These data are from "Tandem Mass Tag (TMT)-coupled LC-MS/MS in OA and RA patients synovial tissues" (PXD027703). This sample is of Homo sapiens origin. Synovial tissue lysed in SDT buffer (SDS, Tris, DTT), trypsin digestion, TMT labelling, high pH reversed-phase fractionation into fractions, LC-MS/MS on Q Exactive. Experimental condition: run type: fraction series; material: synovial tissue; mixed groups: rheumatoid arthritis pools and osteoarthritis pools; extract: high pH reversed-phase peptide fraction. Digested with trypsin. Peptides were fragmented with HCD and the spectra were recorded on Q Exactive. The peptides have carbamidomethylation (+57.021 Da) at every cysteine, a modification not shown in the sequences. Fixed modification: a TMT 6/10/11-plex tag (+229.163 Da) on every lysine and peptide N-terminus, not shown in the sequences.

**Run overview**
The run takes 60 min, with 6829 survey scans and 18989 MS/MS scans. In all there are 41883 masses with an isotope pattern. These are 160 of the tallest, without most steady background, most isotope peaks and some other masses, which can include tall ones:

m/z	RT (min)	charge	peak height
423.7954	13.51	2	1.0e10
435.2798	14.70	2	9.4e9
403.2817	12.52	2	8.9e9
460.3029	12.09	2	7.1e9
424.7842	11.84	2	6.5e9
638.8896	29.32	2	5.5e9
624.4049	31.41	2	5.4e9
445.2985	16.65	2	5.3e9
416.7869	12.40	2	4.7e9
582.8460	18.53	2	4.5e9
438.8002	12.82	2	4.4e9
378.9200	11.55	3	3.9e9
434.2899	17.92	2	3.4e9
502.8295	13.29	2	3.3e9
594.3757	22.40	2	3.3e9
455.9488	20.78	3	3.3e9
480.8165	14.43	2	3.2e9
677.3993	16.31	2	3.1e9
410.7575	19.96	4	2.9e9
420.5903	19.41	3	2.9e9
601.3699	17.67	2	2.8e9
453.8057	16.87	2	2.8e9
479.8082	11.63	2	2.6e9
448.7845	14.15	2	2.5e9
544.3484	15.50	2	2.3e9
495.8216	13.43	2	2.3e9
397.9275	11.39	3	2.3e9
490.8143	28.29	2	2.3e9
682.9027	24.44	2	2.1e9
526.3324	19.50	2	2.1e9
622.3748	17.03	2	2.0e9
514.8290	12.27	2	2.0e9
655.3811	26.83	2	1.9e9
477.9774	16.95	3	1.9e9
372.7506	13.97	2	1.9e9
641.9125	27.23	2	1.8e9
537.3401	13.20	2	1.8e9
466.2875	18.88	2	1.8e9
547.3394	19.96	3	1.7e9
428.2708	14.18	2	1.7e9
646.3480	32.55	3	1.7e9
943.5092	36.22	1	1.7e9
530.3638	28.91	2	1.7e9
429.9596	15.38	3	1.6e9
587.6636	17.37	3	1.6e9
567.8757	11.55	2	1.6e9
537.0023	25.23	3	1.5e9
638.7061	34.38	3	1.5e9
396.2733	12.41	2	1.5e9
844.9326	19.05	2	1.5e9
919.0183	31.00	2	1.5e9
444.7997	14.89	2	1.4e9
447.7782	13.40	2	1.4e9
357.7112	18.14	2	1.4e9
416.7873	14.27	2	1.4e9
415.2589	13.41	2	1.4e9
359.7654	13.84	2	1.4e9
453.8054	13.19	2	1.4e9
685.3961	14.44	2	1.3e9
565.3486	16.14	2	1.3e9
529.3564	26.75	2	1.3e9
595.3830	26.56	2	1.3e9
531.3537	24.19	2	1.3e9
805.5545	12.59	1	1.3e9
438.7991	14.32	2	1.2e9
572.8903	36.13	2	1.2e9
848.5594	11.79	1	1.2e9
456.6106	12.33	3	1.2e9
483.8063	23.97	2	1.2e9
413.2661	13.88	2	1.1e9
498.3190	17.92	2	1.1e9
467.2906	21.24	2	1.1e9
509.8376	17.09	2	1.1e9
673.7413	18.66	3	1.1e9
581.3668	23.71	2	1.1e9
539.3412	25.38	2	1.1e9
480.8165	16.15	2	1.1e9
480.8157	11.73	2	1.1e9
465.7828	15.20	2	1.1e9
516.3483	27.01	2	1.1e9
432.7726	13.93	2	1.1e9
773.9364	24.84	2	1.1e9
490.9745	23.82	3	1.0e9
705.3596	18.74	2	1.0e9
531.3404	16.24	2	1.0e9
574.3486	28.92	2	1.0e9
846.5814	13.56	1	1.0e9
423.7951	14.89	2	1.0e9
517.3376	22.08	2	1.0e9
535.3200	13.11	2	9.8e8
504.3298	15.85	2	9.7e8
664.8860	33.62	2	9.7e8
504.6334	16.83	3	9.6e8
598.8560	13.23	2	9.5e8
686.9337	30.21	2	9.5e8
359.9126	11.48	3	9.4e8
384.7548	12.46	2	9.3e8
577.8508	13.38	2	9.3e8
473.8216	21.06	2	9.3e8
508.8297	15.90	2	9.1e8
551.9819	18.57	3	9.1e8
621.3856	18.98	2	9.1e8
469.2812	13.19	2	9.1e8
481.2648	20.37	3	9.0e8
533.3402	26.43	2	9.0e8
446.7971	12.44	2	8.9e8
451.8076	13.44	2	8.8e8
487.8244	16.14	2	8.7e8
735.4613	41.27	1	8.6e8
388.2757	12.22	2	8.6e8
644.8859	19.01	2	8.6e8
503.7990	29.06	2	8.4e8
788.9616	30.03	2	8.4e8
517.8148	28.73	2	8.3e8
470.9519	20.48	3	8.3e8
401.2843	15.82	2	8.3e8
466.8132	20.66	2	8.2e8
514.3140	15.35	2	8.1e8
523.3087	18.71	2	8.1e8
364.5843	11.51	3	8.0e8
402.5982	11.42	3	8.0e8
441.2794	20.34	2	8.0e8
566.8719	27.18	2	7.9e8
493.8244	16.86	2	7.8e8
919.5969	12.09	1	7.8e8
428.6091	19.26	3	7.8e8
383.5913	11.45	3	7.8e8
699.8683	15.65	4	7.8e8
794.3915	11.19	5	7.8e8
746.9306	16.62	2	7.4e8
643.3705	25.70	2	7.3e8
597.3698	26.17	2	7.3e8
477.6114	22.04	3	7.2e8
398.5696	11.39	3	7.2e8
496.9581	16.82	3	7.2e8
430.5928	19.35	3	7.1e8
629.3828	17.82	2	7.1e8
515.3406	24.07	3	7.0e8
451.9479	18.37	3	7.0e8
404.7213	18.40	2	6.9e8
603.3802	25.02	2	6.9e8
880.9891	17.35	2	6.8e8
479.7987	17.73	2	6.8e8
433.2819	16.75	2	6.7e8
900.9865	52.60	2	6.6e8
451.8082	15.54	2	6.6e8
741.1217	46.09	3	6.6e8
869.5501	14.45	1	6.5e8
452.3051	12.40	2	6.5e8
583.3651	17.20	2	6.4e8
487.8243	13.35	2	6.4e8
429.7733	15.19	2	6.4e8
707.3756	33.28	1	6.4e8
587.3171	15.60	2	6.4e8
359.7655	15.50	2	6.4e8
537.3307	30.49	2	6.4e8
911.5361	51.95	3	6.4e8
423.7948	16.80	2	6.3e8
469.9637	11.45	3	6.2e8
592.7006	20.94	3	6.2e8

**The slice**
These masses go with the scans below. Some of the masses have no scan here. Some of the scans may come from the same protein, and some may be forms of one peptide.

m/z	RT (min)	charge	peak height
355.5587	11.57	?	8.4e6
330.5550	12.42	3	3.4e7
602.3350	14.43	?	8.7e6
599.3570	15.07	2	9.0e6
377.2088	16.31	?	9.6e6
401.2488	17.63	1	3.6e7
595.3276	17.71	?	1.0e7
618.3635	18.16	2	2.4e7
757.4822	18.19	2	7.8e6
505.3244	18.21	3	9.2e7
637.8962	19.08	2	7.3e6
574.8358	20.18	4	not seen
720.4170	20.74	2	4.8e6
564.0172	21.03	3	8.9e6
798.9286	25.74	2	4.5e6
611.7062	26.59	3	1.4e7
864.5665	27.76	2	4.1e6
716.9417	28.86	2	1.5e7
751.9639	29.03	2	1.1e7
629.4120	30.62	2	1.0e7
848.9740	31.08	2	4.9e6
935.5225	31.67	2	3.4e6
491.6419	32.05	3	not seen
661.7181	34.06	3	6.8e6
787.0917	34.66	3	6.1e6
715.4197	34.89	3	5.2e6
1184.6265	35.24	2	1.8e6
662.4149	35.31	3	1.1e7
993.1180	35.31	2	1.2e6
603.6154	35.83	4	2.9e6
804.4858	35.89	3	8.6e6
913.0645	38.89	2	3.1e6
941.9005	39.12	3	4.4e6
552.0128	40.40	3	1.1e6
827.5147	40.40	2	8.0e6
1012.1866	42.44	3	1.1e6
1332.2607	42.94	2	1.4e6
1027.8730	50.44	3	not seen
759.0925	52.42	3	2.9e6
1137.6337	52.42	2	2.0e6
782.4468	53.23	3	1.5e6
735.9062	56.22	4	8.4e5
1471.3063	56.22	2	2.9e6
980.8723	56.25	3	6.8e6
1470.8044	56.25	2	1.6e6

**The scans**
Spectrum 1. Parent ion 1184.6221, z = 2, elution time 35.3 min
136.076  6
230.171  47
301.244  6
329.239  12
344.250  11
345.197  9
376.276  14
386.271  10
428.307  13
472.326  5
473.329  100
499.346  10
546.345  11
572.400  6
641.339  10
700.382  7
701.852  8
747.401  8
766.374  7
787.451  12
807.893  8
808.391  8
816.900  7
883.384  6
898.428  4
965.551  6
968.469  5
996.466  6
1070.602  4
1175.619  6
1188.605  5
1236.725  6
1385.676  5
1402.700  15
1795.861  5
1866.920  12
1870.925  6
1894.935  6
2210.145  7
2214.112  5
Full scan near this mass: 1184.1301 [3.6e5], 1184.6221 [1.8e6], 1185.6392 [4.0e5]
Proposed peptide: N(deam)NIEIQPTSNCEITFK as its M+1 isotope
Certainty: doubtful, 30%
Other possibilities: NNIEIQPTSN(deam)CEITFK as its M+1 isotope (doubtful, 15%); NNIEIQ(deam)PTSNCEITFK as its M+1 isotope (doubtful, 10%); NNIEIQPTSNCEITFK as its M+2 isotope (doubtful, 5%)
From: Titin (TTN, Q8WZ42), if the peptide is right
Assigned peaks for the first candidate:
ion	m/z
y1	376.276
b1	345.197
parent-NH3(2+)	1175.619
cleaved tag	230.171

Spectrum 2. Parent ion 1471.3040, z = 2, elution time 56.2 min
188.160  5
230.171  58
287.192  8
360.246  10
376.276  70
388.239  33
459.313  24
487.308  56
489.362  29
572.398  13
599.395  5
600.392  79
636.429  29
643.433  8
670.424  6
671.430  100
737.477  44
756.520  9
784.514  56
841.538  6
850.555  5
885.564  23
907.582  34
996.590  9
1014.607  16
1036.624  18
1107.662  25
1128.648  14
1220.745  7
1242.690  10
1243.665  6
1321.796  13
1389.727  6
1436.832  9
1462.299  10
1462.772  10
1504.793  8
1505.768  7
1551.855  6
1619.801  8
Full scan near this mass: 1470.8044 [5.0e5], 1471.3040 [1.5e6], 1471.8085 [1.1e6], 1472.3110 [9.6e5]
Proposed peptide: GTVLALTENNFDDTIAEGITFIK as its M+1 isotope
Certainty: confident, 99%
From: Thioredoxin domain-containing protein 5 (TXNDC5, Q8NBS9)
Assigned peaks:
ion	m/z
y1	376.276
y2	489.362
y3	636.429
y4	737.477
y5	850.555
y6	907.582
y7	1036.624
y8	1107.662
y9	1220.745
y10	1321.796
y11	1436.832
y12	1551.855
b1	287.192
b2	388.239
b3	487.308
b4	600.392
b5	671.430
b6	784.514
b7	885.564
b8	1014.607
b9	1128.648
b10	1242.690
b12	1504.793
b13	1619.801
b8-H2O	996.590
a2	360.246
a3	459.313
a4	572.398
a5	643.433
a6	756.520
parent-NH3(2+)	1462.299
cleaved tag	230.171

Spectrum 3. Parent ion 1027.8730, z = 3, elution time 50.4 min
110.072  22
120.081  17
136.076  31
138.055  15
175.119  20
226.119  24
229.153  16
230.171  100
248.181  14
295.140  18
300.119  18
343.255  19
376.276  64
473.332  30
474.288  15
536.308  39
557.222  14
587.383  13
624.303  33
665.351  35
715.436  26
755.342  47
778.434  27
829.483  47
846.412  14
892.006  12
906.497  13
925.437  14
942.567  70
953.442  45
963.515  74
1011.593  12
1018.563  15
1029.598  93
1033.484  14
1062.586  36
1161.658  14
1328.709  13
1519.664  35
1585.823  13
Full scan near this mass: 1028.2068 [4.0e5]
Proposed peptide: LMLQNISPSDAGEYTAVVGQLECK
Certainty: confident, 99%
From: Titin (TTN, Q8WZ42)
Assigned peaks:
ion	m/z
y1	376.276
y2	536.308
y3	665.351
y4	778.434
y5	906.497
y6	963.515
y7	1062.586
y8	1161.658
b1	343.255
b3	587.383
b4	715.436
b5	829.483
b6	942.567
b7	1029.598
b10	1328.709
b13	1585.823
b7-H2O	1011.593
int(PSD)	300.119
int(PSDAGE)	557.222
imm. Y	136.076
cleaved tag	230.171

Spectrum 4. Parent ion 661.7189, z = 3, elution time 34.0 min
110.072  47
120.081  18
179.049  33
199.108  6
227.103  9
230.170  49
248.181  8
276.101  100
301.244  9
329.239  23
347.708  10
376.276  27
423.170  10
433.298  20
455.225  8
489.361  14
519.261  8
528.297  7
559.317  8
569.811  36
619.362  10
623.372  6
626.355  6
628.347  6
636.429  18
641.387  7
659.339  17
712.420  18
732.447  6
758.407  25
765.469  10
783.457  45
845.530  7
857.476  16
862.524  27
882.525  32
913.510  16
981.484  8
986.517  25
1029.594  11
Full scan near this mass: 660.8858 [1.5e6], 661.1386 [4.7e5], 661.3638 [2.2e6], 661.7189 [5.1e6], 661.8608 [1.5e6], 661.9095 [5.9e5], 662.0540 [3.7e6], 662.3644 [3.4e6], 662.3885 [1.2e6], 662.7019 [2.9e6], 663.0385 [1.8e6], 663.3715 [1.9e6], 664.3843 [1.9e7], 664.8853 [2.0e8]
Proposed peptide: SSDKFDIIADGK
Certainty: confident, 99%
From: Titin (TTN, Q8WZ42)
Assigned peaks:
ion	m/z
y1	376.276
y2	433.298
y4	619.362
y5	732.447
y6	845.530
b3	519.261
b6(2+)	569.811
b7(2+)	626.355
imm. F	120.081
cleaved tag	230.170

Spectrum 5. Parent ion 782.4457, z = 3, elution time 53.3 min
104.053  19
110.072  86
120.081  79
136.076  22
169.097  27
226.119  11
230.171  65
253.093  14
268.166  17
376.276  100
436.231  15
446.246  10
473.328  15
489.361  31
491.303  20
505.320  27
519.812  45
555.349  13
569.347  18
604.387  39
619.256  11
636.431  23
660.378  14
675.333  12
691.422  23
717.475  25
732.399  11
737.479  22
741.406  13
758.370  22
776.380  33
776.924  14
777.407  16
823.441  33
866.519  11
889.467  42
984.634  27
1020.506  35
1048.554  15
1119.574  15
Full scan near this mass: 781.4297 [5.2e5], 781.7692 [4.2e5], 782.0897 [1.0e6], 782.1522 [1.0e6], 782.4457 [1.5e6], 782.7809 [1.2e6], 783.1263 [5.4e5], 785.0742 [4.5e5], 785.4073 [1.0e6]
Proposed peptide: ENMATLMVLEPAVIVEK
Certainty: confident, 99%
From: Titin (TTN, Q8WZ42)
Assigned peaks:
ion	m/z
y1	376.276
y2	505.320
y3	604.387
y4	717.475
y7	984.634
b4	675.333
b5	776.380
b6	889.467
b7	1020.506
b8	1119.574
b5-H2O	758.370
int(PAV)	268.166
imm. M	104.053
cleaved tag	230.171

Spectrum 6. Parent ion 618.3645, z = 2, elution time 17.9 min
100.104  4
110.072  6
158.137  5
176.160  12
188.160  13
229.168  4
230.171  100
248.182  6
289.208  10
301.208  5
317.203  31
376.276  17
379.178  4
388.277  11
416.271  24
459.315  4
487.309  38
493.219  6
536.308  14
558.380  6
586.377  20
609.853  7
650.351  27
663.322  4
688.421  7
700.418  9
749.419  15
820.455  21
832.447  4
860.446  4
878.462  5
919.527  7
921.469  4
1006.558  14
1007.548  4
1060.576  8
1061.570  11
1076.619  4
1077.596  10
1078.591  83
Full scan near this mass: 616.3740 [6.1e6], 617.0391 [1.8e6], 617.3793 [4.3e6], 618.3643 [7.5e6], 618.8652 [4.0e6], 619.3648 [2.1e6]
Proposed peptide: SVAVNCK
Certainty: confident, 99%
From: Titin (TTN, Q8WZ42)
Assigned peaks:
ion	m/z
y1	376.276
y2	536.308
y3	650.351
y4	749.419
y5	820.455
y6	919.527
b1	317.203
b2	416.271
b3	487.309
b4	586.377
b5	700.418
b6	860.446
a1	289.208
a2	388.277
a3	459.315
a4	558.380
parent-NH3(2+)	609.853
cleaved tag	230.171

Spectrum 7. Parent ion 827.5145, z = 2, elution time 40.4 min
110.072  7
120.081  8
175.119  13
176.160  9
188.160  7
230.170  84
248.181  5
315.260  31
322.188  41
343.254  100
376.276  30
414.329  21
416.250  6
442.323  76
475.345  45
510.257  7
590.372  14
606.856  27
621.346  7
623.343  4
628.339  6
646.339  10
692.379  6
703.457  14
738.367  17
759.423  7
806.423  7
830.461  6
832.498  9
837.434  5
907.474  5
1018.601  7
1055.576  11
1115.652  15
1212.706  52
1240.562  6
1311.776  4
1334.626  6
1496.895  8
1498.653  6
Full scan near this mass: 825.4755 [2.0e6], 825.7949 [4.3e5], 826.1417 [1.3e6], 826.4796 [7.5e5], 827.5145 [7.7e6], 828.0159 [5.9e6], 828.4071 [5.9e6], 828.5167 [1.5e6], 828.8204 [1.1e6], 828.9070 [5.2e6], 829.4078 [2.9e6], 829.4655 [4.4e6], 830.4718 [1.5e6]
Proposed peptide: LVPPSVELDVK
Certainty: confident, 99%
From: Titin (TTN, Q8WZ42)
Assigned peaks:
ion	m/z
y1	376.276
y2	475.345
y3	590.372
y4	703.457
y5	832.498
y7	1018.601
y8	1115.652
y9	1212.706
y9(2+)	606.856
y10	1311.776
b1	343.254
b2	442.323
a1	315.260
a2	414.329
int(PPSVE)	510.257
int(PPSVEL)	623.343
cleaved tag	230.170
Looks chimeric with: WTELAGCTADFR/2 at m/z 828.41, with y1 175.119, y2 322.188, b3 646.339, b4 759.423, b5 830.461, y11 1240.562, b10 1334.626

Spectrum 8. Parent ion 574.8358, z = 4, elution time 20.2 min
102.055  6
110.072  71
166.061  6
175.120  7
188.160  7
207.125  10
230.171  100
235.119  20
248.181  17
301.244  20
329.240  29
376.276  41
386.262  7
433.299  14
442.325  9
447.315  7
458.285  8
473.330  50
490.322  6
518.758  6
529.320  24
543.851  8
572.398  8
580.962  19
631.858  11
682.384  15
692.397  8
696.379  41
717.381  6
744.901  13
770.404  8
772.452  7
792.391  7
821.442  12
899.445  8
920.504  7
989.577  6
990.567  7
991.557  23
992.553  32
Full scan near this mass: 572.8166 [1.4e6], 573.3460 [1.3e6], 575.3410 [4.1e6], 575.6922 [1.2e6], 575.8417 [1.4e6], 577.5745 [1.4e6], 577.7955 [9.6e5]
Proposed peptide: VAEPPQRPASEPHVVPK
Certainty: confident, 99%
From: Titin (TTN, Q8WZ42)
Assigned peaks:
ion	m/z
y1	376.276
y2	473.330
y3	572.398
b1	329.240
b3	529.320
b10(2+)	631.858
b11(2+)	696.379
b12(2+)	744.901
b7-H2O	989.577
b7-NH3	990.567
a1	301.244
int(PH-CO)	207.125
int(PH)	235.119
imm. E	102.055
imm. H	110.072
cleaved tag	230.171

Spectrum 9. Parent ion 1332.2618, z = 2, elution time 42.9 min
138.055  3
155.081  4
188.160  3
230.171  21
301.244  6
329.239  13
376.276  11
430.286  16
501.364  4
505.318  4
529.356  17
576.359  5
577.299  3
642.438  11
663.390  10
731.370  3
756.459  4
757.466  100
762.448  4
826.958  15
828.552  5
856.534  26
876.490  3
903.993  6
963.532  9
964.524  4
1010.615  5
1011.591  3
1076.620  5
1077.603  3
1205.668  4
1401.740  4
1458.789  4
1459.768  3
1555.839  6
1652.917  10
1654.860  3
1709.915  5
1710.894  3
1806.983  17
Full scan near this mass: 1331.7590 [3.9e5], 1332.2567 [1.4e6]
Proposed peptide: VTVLDVPGPPGPVEISNVSAEK as its M+1 isotope
Certainty: confident, 99%
From: Titin (TTN, Q8WZ42)
Assigned peaks:
ion	m/z
y1	376.276
y2	505.318
y3	576.359
y4	663.390
y5	762.448
y6	876.490
y7	963.532
y8	1076.620
y9	1205.668
y12	1458.789
y13	1555.839
y14	1652.917
y14(2+)	826.958
y15	1709.915
y16	1806.983
y16(2+)	903.993
b1	329.239
b2	430.286
b3	529.356
b4	642.438
b5	757.466
b6	856.534
b8	1010.615
a1	301.244
a3	501.364
int(PG)	155.081
int(PPGPVE)	577.299
cleaved tag	230.171

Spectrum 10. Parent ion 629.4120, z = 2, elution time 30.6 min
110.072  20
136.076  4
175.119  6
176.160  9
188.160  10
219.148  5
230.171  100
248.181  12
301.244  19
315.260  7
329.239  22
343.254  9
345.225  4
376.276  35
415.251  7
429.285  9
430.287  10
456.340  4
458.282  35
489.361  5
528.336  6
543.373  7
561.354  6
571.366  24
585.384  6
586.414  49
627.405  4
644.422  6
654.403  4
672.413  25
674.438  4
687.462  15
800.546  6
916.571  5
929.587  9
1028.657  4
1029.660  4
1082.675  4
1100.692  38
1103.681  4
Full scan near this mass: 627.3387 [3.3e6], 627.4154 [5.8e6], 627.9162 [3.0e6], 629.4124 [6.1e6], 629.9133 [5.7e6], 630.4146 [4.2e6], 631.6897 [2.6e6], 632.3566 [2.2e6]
Proposed peptide: VELTPLK
Certainty: confident, 99%
From: Titin (TTN, Q8WZ42)
Assigned peaks:
ion	m/z
y1	376.276
y2	489.361
y3	586.414
y4	687.462
y5	800.546
y6	929.587
b1	329.239
b2	458.282
b3	571.366
b4	672.413
b4-H2O	654.403
a1	301.244
a2	430.287
a3	543.373
a4	644.422
cleaved tag	230.171

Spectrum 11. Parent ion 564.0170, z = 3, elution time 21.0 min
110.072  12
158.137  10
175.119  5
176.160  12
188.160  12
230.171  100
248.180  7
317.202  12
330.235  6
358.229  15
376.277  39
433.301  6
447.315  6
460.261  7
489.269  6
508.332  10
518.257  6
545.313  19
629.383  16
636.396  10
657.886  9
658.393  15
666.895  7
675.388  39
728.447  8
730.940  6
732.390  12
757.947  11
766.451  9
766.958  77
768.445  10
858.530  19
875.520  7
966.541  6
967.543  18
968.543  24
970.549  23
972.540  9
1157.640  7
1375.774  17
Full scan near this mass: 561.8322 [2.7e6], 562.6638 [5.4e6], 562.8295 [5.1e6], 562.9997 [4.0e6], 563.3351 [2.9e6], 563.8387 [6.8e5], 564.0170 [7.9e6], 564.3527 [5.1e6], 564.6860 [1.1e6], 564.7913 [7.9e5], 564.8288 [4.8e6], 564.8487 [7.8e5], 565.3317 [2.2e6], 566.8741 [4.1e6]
Proposed peptide: SVEIKPSDK
Certainty: confident, 99%
From: Titin (TTN, Q8WZ42)
Assigned peaks:
ion	m/z
y1	376.277
y4	675.388
b1	317.202
b3	545.313
b4	658.393
b5(2+)	508.332
b8(2+)	657.886
y7-NH3(2+)	629.383
cleaved tag	230.171

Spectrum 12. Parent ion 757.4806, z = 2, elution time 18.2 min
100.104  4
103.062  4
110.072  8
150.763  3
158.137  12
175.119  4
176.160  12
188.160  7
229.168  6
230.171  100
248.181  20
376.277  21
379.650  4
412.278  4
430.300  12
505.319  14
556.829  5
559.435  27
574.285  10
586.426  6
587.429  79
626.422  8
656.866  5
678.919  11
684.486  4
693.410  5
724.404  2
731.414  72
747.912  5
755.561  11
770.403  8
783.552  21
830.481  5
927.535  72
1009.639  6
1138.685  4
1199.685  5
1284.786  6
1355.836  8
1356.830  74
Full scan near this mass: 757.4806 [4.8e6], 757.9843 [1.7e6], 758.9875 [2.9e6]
Proposed peptide: KPVPEEK
Certainty: confident, 98%
From: Titin (TTN, Q8WZ42)
Assigned peaks:
ion	m/z
y1	376.277
y2	505.319
y4	731.414
y5	830.481
y6	927.535
b1	587.429
b2	684.486
b3	783.552
b5	1009.639
b6	1138.685
a1	559.435
a3	755.561
cleaved tag	230.171

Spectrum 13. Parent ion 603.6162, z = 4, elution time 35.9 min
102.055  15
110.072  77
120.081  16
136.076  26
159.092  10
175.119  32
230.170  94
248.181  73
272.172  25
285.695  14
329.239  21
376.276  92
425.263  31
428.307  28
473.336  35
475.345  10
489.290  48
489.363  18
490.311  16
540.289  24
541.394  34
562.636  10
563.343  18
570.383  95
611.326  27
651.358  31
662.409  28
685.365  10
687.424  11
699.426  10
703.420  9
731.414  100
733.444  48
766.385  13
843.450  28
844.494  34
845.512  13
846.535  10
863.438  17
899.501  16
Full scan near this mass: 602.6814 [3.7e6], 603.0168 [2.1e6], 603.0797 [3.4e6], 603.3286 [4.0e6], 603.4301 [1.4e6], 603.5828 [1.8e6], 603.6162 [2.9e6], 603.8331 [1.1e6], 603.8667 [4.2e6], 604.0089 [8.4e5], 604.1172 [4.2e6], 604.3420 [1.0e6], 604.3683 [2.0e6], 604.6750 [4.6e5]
Proposed peptide: TASIEIVTLDKPDPPK
Certainty: fairly confident, 90%
From: Titin (TTN, Q8WZ42)
Assigned peaks:
ion	m/z
y1	376.276
y3	570.383
y3(2+)	285.695
b3	489.290
b5	731.414
b6	844.494
a5	703.420
int(TLDK)	687.424
imm. E	102.055
cleaved tag	230.170
Looks chimeric with: VFSVAITPDHLEPR/3 at m/z 604.01, with y1 175.119, y2 272.172, b3 563.343, y5 651.358, b4 662.409, b5 733.444, y6 766.385, b6 846.535, y7 863.438

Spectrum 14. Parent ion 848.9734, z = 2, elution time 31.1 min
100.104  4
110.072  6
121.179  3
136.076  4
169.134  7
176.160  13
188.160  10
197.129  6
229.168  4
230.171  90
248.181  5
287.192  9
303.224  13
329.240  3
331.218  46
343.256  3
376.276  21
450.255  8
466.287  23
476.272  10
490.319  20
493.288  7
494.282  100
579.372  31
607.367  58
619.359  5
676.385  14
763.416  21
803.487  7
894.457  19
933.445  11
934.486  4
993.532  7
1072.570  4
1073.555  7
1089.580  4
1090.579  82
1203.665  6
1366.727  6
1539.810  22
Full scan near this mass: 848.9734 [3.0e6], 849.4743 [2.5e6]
Proposed peptide: TYIPVMSGENK
Certainty: confident, 99%
From: Titin (TTN, Q8WZ42)
Assigned peaks:
ion	m/z
y1	376.276
y2	490.319
y3	619.359
y4	676.385
y5	763.416
y6	894.457
y7	993.532
y8	1090.579
y9	1203.665
y10	1366.727
b1	331.218
b2	494.282
b3	607.367
b5	803.487
y8-H2O	1072.570
y8-NH3	1073.555
b2-H2O	476.272
a1	303.224
a2	466.287
a3	579.372
int(PV-CO)	169.134
int(PV)	197.129
imm. Y	136.076
cleaved tag	230.171

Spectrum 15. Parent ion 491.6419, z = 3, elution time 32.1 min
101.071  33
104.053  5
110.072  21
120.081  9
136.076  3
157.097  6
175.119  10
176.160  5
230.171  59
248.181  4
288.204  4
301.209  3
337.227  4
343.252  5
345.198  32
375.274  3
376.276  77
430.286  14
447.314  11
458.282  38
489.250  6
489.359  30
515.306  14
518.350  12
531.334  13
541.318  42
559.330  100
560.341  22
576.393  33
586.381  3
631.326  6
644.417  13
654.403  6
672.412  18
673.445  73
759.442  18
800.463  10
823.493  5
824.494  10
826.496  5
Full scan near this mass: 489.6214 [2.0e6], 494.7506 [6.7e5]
Proposed peptide: DLTIQPSLK
Certainty: confident, 99%
From: Titin (TTN, Q8WZ42)
Assigned peaks:
ion	m/z
y1	376.276
y2	489.359
y3	576.393
y4	673.445
y4(2+)	337.227
b1	345.198
b2	458.282
b3	559.330
b4	672.412
b3-H2O	541.318
b4-H2O	654.403
a2	430.286
a3	531.334
a4	644.417
imm. Q	101.071
cleaved tag	230.171

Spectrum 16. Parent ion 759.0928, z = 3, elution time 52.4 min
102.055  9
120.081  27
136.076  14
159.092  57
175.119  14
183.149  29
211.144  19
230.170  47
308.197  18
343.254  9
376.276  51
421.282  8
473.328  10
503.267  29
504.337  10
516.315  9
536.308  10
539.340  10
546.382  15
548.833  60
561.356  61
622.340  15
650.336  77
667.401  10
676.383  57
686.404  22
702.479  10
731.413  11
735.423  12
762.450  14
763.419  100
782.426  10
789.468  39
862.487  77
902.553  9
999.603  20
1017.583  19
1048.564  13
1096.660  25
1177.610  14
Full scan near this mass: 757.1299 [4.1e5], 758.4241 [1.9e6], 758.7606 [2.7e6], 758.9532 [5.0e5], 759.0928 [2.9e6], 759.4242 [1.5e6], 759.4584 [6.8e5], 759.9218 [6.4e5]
Proposed peptide: DSAFLVWEPPIIDGGAK as its M+2 isotope
Certainty: confident, 99%
From: Titin (TTN, Q8WZ42)
Assigned peaks:
ion	m/z
y1	376.276
y3	504.337
y4	561.356
y5	676.383
y6	789.468
y7	902.553
y8	999.603
y9	1096.660
y9(2+)	548.833
b3	503.267
b4	650.336
b5	763.419
b6	862.487
b7	1048.564
b8	1177.610
a4	622.340
a5	735.423
int(PI-CO)	183.149
int(PI)	211.144
int(PPI)	308.197
int(PPII)	421.282
int(PPIID)	536.308
imm. E	102.055
imm. F	120.081
imm. W	159.092
cleaved tag	230.170

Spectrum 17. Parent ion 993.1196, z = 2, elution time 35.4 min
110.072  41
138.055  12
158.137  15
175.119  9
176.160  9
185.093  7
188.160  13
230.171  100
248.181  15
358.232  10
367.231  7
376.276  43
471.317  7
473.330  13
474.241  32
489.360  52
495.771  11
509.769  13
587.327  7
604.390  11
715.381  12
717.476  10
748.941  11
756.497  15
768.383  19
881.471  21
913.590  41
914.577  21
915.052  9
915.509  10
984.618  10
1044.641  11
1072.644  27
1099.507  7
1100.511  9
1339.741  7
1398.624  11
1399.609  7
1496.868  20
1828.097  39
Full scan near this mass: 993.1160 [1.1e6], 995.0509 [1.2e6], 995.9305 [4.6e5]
Proposed peptide: EDLQKPVLDLK
Certainty: confident, 99%
From: Titin (TTN, Q8WZ42)
Assigned peaks:
ion	m/z
y1	376.276
y2	489.360
y3	604.390
y4	717.476
y6	913.590
y9(2+)	756.497
b2	474.241
b3	587.327
b4	715.381
b5	1072.644
b9	1496.868
b9(2+)	748.941
a5	1044.641
parent-NH3(2+)	984.618
cleaved tag	230.171

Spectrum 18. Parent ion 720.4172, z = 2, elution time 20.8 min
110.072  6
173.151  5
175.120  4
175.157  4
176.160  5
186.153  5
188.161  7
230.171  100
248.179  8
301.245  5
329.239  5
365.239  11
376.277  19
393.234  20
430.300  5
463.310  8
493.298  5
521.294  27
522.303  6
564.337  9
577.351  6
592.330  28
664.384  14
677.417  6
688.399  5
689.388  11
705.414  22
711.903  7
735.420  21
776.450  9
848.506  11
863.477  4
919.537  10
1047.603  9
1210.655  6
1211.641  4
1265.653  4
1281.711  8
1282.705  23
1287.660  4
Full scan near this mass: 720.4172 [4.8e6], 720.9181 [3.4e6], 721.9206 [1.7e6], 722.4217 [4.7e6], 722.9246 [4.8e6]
Proposed peptide: YQAIASNSK
Certainty: confident, 99%
From: Erlin-1 (ERLIN1, O75477)
Assigned peaks:
ion	m/z
y1	376.277
y2	463.310
y3	577.351
y4	664.384
y5	735.420
y6	848.506
y7	919.537
y8	1047.603
b1	393.234
b2	521.294
b3	592.330
b4	705.414
b5	776.450
b6	863.477
a1	365.239
a2	493.298
a3	564.337
a4	677.417
parent-NH3(2+)	711.903
cleaved tag	230.171

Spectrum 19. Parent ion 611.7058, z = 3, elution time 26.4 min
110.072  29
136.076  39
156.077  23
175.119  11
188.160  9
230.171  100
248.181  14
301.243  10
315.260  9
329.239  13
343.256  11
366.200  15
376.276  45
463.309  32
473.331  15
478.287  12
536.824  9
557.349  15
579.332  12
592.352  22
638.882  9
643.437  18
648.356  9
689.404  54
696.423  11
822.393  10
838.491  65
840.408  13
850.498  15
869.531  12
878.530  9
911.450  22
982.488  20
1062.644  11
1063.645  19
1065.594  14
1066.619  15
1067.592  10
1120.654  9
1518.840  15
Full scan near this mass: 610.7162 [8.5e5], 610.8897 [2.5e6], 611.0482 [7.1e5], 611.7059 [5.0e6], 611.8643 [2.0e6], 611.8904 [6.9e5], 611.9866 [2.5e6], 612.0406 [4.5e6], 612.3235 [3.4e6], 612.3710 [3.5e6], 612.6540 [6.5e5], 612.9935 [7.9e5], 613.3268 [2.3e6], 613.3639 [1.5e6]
Proposed peptide: VLDRPGPPEGPLK
Certainty: confident, 98%
From: Titin (TTN, Q8WZ42)
Assigned peaks:
ion	m/z
y1	376.276
y4	643.437
y6	869.531
y9	1120.654
y10(2+)	638.882
b1	329.239
b3	557.349
b4-NH3	696.423
b6-NH3	850.498
a1	301.243
cleaved tag	230.171
Looks chimeric with: TFTCTAAYPESK/3 at m/z 611.99, with y2 463.309, b2 478.287, b3 579.332, y3 592.352, y4 689.404, b5 840.408, b6 911.450, b7 982.488

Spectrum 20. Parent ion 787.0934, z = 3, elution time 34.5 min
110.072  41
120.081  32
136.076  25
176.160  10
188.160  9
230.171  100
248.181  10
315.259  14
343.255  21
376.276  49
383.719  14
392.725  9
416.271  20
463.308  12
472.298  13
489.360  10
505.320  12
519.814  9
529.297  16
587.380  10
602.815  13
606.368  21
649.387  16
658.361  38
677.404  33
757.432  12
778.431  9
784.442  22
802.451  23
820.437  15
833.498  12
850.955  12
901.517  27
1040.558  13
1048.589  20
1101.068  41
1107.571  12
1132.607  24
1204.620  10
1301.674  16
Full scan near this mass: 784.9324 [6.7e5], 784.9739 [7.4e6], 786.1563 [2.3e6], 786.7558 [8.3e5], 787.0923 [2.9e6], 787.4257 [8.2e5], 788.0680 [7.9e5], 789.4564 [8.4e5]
Proposed peptide: LEADVSGRPPPTMEWSK as its M+1 isotope
Certainty: confident, 99%
From: Titin (TTN, Q8WZ42)
Assigned peaks:
ion	m/z
y1	376.276
y2	463.308
y3	649.387
y4	778.431
y7	1107.571
y8	1204.620
y8(2+)	602.815
y9	1301.674
y13(2+)	850.955
b1	343.255
b2	472.298
b4	658.361
b5	757.432
b8(2+)	529.297
b8-NH3	1040.558
a1	315.259
cleaved tag	230.171

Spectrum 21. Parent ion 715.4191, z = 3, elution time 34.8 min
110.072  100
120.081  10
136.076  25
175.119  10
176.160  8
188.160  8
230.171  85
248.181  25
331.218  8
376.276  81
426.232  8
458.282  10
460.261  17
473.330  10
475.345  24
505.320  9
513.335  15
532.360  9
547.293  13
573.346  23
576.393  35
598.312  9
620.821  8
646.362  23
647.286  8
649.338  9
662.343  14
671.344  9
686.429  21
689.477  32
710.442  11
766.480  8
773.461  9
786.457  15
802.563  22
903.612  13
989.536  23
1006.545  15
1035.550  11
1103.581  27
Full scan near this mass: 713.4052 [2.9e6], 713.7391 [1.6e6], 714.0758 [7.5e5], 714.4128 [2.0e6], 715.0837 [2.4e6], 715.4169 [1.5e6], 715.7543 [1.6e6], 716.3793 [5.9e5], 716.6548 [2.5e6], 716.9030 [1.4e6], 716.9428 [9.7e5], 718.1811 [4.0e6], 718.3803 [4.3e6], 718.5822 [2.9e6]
Proposed peptide: TEIISTDNHTLLTVK as its M+1 isotope
Certainty: confident, 99%
From: Titin (TTN, Q8WZ42)
Assigned peaks:
ion	m/z
y1	376.276
y2	475.345
y3	576.393
y4	689.477
y5	802.563
y6	903.612
b1	331.218
b2	460.261
b3	573.346
b4	686.429
b5	773.461
b7	989.536
b8	1103.581
b9(2+)	620.821
b10(2+)	671.344
b10-H2O(2+)	662.343
imm. H	110.072
cleaved tag	230.171

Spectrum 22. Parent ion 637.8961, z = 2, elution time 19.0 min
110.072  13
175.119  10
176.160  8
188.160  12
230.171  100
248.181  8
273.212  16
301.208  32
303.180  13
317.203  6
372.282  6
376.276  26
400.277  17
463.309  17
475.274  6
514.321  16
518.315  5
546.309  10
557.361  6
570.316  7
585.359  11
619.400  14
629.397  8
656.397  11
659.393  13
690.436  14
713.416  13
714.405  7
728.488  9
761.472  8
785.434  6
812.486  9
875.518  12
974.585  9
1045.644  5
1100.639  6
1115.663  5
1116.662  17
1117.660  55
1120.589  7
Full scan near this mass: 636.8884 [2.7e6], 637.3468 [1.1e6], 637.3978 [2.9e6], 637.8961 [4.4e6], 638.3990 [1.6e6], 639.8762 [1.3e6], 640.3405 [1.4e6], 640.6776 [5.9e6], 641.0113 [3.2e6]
Proposed peptide: AVNAAGVSK
Certainty: confident, 99%
From: Titin (TTN, Q8WZ42)
Assigned peaks:
ion	m/z
y1	376.276
y2	463.309
y4	619.400
y5	690.436
y6	761.472
y7	875.518
y8	974.585
b1	301.208
b2	400.277
b3	514.321
b4	585.359
b5	656.397
b6	713.416
b7	812.486
a1	273.212
a2	372.282
a4	557.361
cleaved tag	230.171

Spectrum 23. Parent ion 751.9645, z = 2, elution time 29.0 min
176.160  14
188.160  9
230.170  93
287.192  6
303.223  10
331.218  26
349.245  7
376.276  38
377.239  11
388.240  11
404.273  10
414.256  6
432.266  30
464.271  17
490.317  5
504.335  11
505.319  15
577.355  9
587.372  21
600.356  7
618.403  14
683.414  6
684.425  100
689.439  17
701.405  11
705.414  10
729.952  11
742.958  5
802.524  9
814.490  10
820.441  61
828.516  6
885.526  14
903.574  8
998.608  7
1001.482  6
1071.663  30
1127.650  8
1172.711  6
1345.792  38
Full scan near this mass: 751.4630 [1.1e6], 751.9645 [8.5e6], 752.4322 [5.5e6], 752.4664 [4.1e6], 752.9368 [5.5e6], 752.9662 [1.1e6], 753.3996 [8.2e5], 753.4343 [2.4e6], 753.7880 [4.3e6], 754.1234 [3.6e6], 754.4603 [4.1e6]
Proposed peptide: TTPATLALEK
Certainty: confident, 99%
From: Titin (TTN, Q8WZ42)
Assigned peaks:
ion	m/z
y1	376.276
y2	505.319
y3	618.403
y4	689.439
y5	802.524
y6	903.574
y8	1071.663
y9	1172.711
b1	331.218
b2	432.266
b4	600.356
b5	701.405
b6	814.490
b7	885.526
b8	998.608
b9	1127.650
b2-H2O	414.256
a1	303.223
a2	404.273
parent-H2O(2+)	742.958
cleaved tag	230.170
Looks chimeric with: FSLQDPPNK/2 at m/z 752.43, with b2 464.271, y2 490.317, b3 577.355, y3 587.372, y4 684.425, b4 705.414, b5 820.441

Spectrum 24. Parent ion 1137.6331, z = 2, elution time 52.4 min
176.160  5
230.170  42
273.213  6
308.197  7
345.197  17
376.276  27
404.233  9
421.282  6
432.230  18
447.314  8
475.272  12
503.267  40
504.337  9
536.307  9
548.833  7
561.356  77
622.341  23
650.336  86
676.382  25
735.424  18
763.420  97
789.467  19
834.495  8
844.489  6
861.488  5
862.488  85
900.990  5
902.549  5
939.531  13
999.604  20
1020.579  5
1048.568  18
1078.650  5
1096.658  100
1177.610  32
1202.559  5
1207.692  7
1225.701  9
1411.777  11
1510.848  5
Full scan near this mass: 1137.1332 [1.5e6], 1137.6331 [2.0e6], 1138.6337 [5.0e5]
Proposed peptide: DSAFLVWEPPIIDGGAK as its M+1 isotope
Certainty: confident, 99%
From: Titin (TTN, Q8WZ42)
Assigned peaks:
ion	m/z
y1	376.276
y2	447.314
y3	504.337
y4	561.356
y5	676.382
y6	789.467
y7	902.549
y8	999.604
y9	1096.658
y9(2+)	548.833
y10	1225.701
y11	1411.777
y12	1510.848
b1	345.197
b2	432.230
b3	503.267
b4	650.336
b5	763.420
b6	862.488
b7	1048.568
b8	1177.610
y9-H2O	1078.650
y10-H2O	1207.692
a2	404.233
a3	475.272
a4	622.341
a5	735.424
a6	834.495
a7	1020.579
int(PPI)	308.197
int(PPII)	421.282
int(PPIID)	536.307
cleaved tag	230.170

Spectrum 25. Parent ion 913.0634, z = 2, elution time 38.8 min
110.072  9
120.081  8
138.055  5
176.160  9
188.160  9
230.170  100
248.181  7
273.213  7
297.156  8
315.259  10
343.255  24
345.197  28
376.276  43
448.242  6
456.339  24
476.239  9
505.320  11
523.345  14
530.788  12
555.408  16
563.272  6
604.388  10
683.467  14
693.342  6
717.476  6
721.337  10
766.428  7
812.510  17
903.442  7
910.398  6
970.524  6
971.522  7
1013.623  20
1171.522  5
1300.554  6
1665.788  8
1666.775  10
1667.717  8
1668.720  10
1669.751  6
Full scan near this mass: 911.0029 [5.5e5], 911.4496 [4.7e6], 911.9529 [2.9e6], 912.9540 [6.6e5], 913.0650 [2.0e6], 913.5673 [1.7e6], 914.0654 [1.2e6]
Proposed peptide: LLVQEPAQIVEK
Certainty: confident, 99%
From: Titin (TTN, Q8WZ42)
Assigned peaks:
ion	m/z
y1	376.276
y2	505.320
y3	604.388
y4	717.476
y7	1013.623
b1	343.255
b2	456.339
b3	555.408
b4	683.467
b5	812.510
a1	315.259
int(PAQ)	297.156
cleaved tag	230.170

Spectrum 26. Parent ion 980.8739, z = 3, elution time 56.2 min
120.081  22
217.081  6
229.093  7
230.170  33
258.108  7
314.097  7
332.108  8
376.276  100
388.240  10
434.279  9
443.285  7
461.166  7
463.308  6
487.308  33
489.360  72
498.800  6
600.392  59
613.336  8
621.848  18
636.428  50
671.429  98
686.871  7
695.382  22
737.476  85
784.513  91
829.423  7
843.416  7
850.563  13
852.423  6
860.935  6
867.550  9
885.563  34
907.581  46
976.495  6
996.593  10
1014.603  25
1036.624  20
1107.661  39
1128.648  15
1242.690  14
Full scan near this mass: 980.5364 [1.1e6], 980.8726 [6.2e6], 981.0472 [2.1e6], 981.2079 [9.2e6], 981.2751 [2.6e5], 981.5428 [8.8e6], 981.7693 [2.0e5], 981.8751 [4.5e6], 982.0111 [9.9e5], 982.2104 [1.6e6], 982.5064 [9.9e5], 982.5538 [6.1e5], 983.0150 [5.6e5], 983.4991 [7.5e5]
Proposed peptide: GTVLALTENNFDDTIAEGITFIK
Certainty: confident, 99%
From: Thioredoxin domain-containing protein 5 (TXNDC5, Q8NBS9)
Assigned peaks:
ion	m/z
y1	376.276
y2	489.360
y3	636.428
y4	737.476
y5	850.563
y6	907.581
y7	1036.624
y8	1107.661
b2	388.240
b3	487.308
b4	600.392
b5	671.429
b6	784.513
b7	885.563
b8	1014.603
b9	1128.648
b10	1242.690
b7-H2O	867.550
b8-H2O	996.593
int(DT)	217.081
int(NN)	229.093
int(AEG)	258.108
int(DDT-H2O)	314.097
int(DDT)	332.108
imm. F	120.081
cleaved tag	230.170

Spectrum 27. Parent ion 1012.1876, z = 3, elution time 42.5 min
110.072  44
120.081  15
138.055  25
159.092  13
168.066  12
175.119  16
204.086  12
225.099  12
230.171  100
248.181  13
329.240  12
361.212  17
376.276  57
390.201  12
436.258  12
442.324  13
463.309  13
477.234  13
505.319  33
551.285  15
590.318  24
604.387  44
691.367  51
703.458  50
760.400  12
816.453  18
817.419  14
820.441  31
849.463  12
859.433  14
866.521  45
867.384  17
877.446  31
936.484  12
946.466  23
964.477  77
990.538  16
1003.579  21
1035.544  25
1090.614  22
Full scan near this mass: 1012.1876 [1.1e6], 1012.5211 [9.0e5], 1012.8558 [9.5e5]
Proposed peptide: CSLTWSPPLQDGGSDISHYVVEK as its M+1 isotope
Certainty: confident, 99%
From: Titin (TTN, Q8WZ42)
Assigned peaks:
ion	m/z
y1	376.276
y2	505.319
y3	604.387
y4	703.458
y5	866.521
y6	1003.579
y7	1090.614
y12(2+)	760.400
y17(2+)	1035.544
b1	390.201
b2	477.234
b3	590.318
b4	691.367
b5	877.446
b6	964.477
b5-H2O	859.433
b6-H2O	946.466
a6	936.484
int(SH)	225.099
int(PPLQ)	436.258
int(PPLQD)	551.285
imm. H	110.072
imm. W	159.092
cleaved tag	230.171

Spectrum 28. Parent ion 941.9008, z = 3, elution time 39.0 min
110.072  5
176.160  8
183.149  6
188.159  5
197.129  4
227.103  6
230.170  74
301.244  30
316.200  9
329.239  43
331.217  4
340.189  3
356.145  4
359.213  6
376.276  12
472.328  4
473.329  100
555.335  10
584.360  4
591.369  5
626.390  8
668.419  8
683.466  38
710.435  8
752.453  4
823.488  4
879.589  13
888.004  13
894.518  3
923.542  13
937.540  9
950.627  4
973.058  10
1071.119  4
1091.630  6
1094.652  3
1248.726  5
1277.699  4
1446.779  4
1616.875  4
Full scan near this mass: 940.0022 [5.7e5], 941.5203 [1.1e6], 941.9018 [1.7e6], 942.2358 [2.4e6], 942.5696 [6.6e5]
Proposed peptide: VPELPEKPAPEEVAPVPIPK
Certainty: confident, 99%
From: Titin (TTN, Q8WZ42)
Assigned peaks:
ion	m/z
y1	376.276
y2	473.329
y4	683.466
y6	879.589
y7	950.627
b1	329.239
b3	555.335
b4	668.419
b6	894.518
b7(2+)	626.390
b9(2+)	710.435
b11(2+)	823.488
b12(2+)	888.004
b13(2+)	937.540
b14(2+)	973.058
b16(2+)	1071.119
a1	301.244
int(PV)	197.129
int(PE)	227.103
int(PEL)	340.189
int(PEE)	356.145
int(PEK)	584.360
int(PEKPA)	752.453
int(PELPEK)	923.542
cleaved tag	230.170

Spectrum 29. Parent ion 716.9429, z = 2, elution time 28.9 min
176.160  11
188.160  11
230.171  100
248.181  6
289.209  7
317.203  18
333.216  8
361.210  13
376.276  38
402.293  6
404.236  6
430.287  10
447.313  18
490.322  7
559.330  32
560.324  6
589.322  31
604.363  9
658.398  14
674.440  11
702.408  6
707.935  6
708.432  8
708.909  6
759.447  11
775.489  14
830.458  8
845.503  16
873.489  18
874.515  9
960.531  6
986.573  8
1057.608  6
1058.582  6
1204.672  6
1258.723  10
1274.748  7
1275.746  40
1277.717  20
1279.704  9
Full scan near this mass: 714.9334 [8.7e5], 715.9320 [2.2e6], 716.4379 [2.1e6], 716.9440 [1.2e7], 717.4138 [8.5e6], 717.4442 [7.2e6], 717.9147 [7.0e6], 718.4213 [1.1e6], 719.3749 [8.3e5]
Proposed peptide: SLEVTNIAK
Certainty: confident, 99%
From: Titin (TTN, Q8WZ42)
Assigned peaks:
ion	m/z
y1	376.276
y2	447.313
y4	674.440
y5	775.489
b1	317.203
b2	430.287
b3	559.330
b4	658.398
b5	759.447
b6	873.489
b7	986.573
b8	1057.608
a1	289.209
a2	402.293
parent-H2O(2+)	707.935
parent-NH3(2+)	708.432
cleaved tag	230.171

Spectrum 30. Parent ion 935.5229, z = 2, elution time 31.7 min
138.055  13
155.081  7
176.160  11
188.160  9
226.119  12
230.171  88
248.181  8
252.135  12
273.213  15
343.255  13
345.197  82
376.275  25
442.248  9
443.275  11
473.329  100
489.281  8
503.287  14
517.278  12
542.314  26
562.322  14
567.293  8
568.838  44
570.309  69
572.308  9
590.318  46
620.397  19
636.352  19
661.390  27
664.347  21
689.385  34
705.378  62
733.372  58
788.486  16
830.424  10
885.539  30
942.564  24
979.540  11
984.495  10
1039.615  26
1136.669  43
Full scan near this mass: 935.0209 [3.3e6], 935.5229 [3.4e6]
Proposed peptide: DPQYPPGPPAFPK as its M+1 isotope
Certainty: confident, 99%
From: Titin (TTN, Q8WZ42)
Assigned peaks:
ion	m/z
y1	376.275
y2	473.329
y3	620.397
y5	788.486
y6	885.539
y6(2+)	443.275
y7	942.564
y8	1039.615
y9	1136.669
y9(2+)	568.838
b1	345.197
b2	442.248
b3	570.309
b4	733.372
b5	830.424
b7	984.495
a3	542.314
a4	705.378
int(PG)	155.081
int(PQ)	226.119
int(PPG)	252.135
int(PPGPPA)	517.278
int(PGPPAF)	567.293
cleaved tag	230.171

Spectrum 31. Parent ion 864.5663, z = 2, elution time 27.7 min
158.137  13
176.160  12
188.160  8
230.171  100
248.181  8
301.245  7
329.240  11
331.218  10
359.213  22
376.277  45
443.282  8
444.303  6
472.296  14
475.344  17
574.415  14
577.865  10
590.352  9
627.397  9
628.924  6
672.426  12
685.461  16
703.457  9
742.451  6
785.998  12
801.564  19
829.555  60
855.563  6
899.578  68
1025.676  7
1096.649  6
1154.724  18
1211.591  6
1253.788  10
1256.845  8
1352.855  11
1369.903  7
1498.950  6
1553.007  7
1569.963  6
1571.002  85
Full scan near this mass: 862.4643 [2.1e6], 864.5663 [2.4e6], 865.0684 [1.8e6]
Proposed peptide: ELKPVEVVK
Certainty: confident, 99%
From: Titin (TTN, Q8WZ42)
Assigned peaks:
ion	m/z
y1	376.277
y2	475.344
y3	574.415
y4	703.457
y6	899.578
y7	1256.845
y7(2+)	628.924
y8(2+)	685.461
b1	359.213
b2	472.296
b3	829.555
b5	1025.676
b6	1154.724
b6(2+)	577.865
b7	1253.788
b7(2+)	627.397
b8	1352.855
a1	331.218
a2	444.303
a3	801.564
parent-H2O(2+)	855.563
cleaved tag	230.171

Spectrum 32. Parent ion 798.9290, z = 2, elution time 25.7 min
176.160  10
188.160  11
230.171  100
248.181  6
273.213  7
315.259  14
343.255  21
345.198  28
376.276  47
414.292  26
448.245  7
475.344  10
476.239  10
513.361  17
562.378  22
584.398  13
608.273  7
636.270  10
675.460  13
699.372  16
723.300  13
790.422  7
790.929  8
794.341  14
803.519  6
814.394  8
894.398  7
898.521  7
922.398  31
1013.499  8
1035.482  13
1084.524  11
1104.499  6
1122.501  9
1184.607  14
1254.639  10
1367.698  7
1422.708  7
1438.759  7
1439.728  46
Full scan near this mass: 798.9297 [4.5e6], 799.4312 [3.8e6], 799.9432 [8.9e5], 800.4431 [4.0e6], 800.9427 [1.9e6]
Proposed peptide: DMCSAQLSVK
Certainty: confident, 99%
From: Titin (TTN, Q8WZ42)
Assigned peaks:
ion	m/z
y1	376.276
y2	475.344
y3	562.378
y4	675.460
y5	803.519
b1	345.198
b2	476.239
b3	636.270
b4	723.300
b5	794.341
b6	922.398
b7	1035.482
b8	1122.501
b8-H2O	1104.499
a2	448.245
a3	608.273
a6	894.398
parent-NH3(2+)	790.422
cleaved tag	230.171
parent-NH3(2+) isotope	790.929

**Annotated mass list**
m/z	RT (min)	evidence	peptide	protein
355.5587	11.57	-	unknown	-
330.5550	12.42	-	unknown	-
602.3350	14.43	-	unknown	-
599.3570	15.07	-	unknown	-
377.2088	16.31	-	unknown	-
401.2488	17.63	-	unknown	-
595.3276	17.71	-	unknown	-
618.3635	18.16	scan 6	SVAVNCK	TTN
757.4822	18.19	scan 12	KPVPEEK	TTN
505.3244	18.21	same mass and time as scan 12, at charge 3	KPVPEEK	TTN
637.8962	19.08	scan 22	AVNAAGVSK	TTN
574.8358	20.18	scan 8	VAEPPQRPASEPHVVPK	TTN
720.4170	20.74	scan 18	YQAIASNSK	ERLIN1
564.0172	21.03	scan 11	SVEIKPSDK	TTN
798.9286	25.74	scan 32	DMCSAQLSVK	TTN
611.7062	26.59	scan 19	VLDRPGPPEGPLK	TTN
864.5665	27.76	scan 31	ELKPVEVVK	TTN
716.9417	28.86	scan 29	SLEVTNIAK	TTN
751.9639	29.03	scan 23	TTPATLALEK	TTN
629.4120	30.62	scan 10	VELTPLK	TTN
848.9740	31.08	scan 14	TYIPVMSGENK	TTN
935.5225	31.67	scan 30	DPQYPPGPPAFPK as its M+1 isotope	TTN
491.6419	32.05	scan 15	DLTIQPSLK	TTN
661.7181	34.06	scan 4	SSDKFDIIADGK	TTN
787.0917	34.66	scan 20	LEADVSGRPPPTMEWSK as its M+1 isotope	TTN
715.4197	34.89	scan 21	TEIISTDNHTLLTVK as its M+1 isotope	TTN
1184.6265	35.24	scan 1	N(deam)NIEIQPTSNCEITFK as its M+1 isotope (only a guess)	TTN, if the peptide is right
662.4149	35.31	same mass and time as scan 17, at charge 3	EDLQKPVLDLK	TTN
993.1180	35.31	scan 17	EDLQKPVLDLK	TTN
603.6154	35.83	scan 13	TASIEIVTLDKPDPPK	TTN
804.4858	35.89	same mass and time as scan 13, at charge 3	TASIEIVTLDKPDPPK	TTN
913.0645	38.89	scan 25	LLVQEPAQIVEK	TTN
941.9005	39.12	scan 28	VPELPEKPAPEEVAPVPIPK	TTN
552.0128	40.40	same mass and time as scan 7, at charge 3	LVPPSVELDVK	TTN
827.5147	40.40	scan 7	LVPPSVELDVK	TTN
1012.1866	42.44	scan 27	CSLTWSPPLQDGGSDISHYVVEK as its M+1 isotope	TTN
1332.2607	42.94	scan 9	VTVLDVPGPPGPVEISNVSAEK as its M+1 isotope	TTN
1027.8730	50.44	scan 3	LMLQNISPSDAGEYTAVVGQLECK	TTN
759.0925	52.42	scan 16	DSAFLVWEPPIIDGGAK as its M+2 isotope	TTN
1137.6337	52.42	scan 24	DSAFLVWEPPIIDGGAK as its M+1 isotope	TTN
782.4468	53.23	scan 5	ENMATLMVLEPAVIVEK	TTN
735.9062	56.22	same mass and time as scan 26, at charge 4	GTVLALTENNFDDTIAEGITFIK	TXNDC5
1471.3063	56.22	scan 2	GTVLALTENNFDDTIAEGITFIK as its M+1 isotope	TXNDC5
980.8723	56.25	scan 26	GTVLALTENNFDDTIAEGITFIK	TXNDC5
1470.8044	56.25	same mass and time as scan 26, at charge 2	GTVLALTENNFDDTIAEGITFIK	TXNDC5

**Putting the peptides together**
- Scans 3, 4, 5, 6, 7, 8, 9, 10, 11, 12, 13, 14, 15, 16, 17, 19, 20, 21, 22, 23, 24, 25, 27, 28, 29, 30, 31 and 32: 27 peptides of Titin (TTN, Q8WZ42). These scans cover residues 746-762, 2831-2839, 2851-2874, 5887-5895, 6062-6073, 6620-6636, 7279-7288, 10215-10234, 10249-10255, 11845-11851, 12453-12464, 15452-15462, 17020-17028, 17796-17805, 18432-18442, 19123-19133, 20511-20523, 21394-21415, 22408-22424, 24239-24254, 24663-24685, 24751-24759, 25057-25073, 25234-25242, 25725-25737, 26763-26777 and 26799-26805 of its 34350 residues. Scan 1 may belong here too.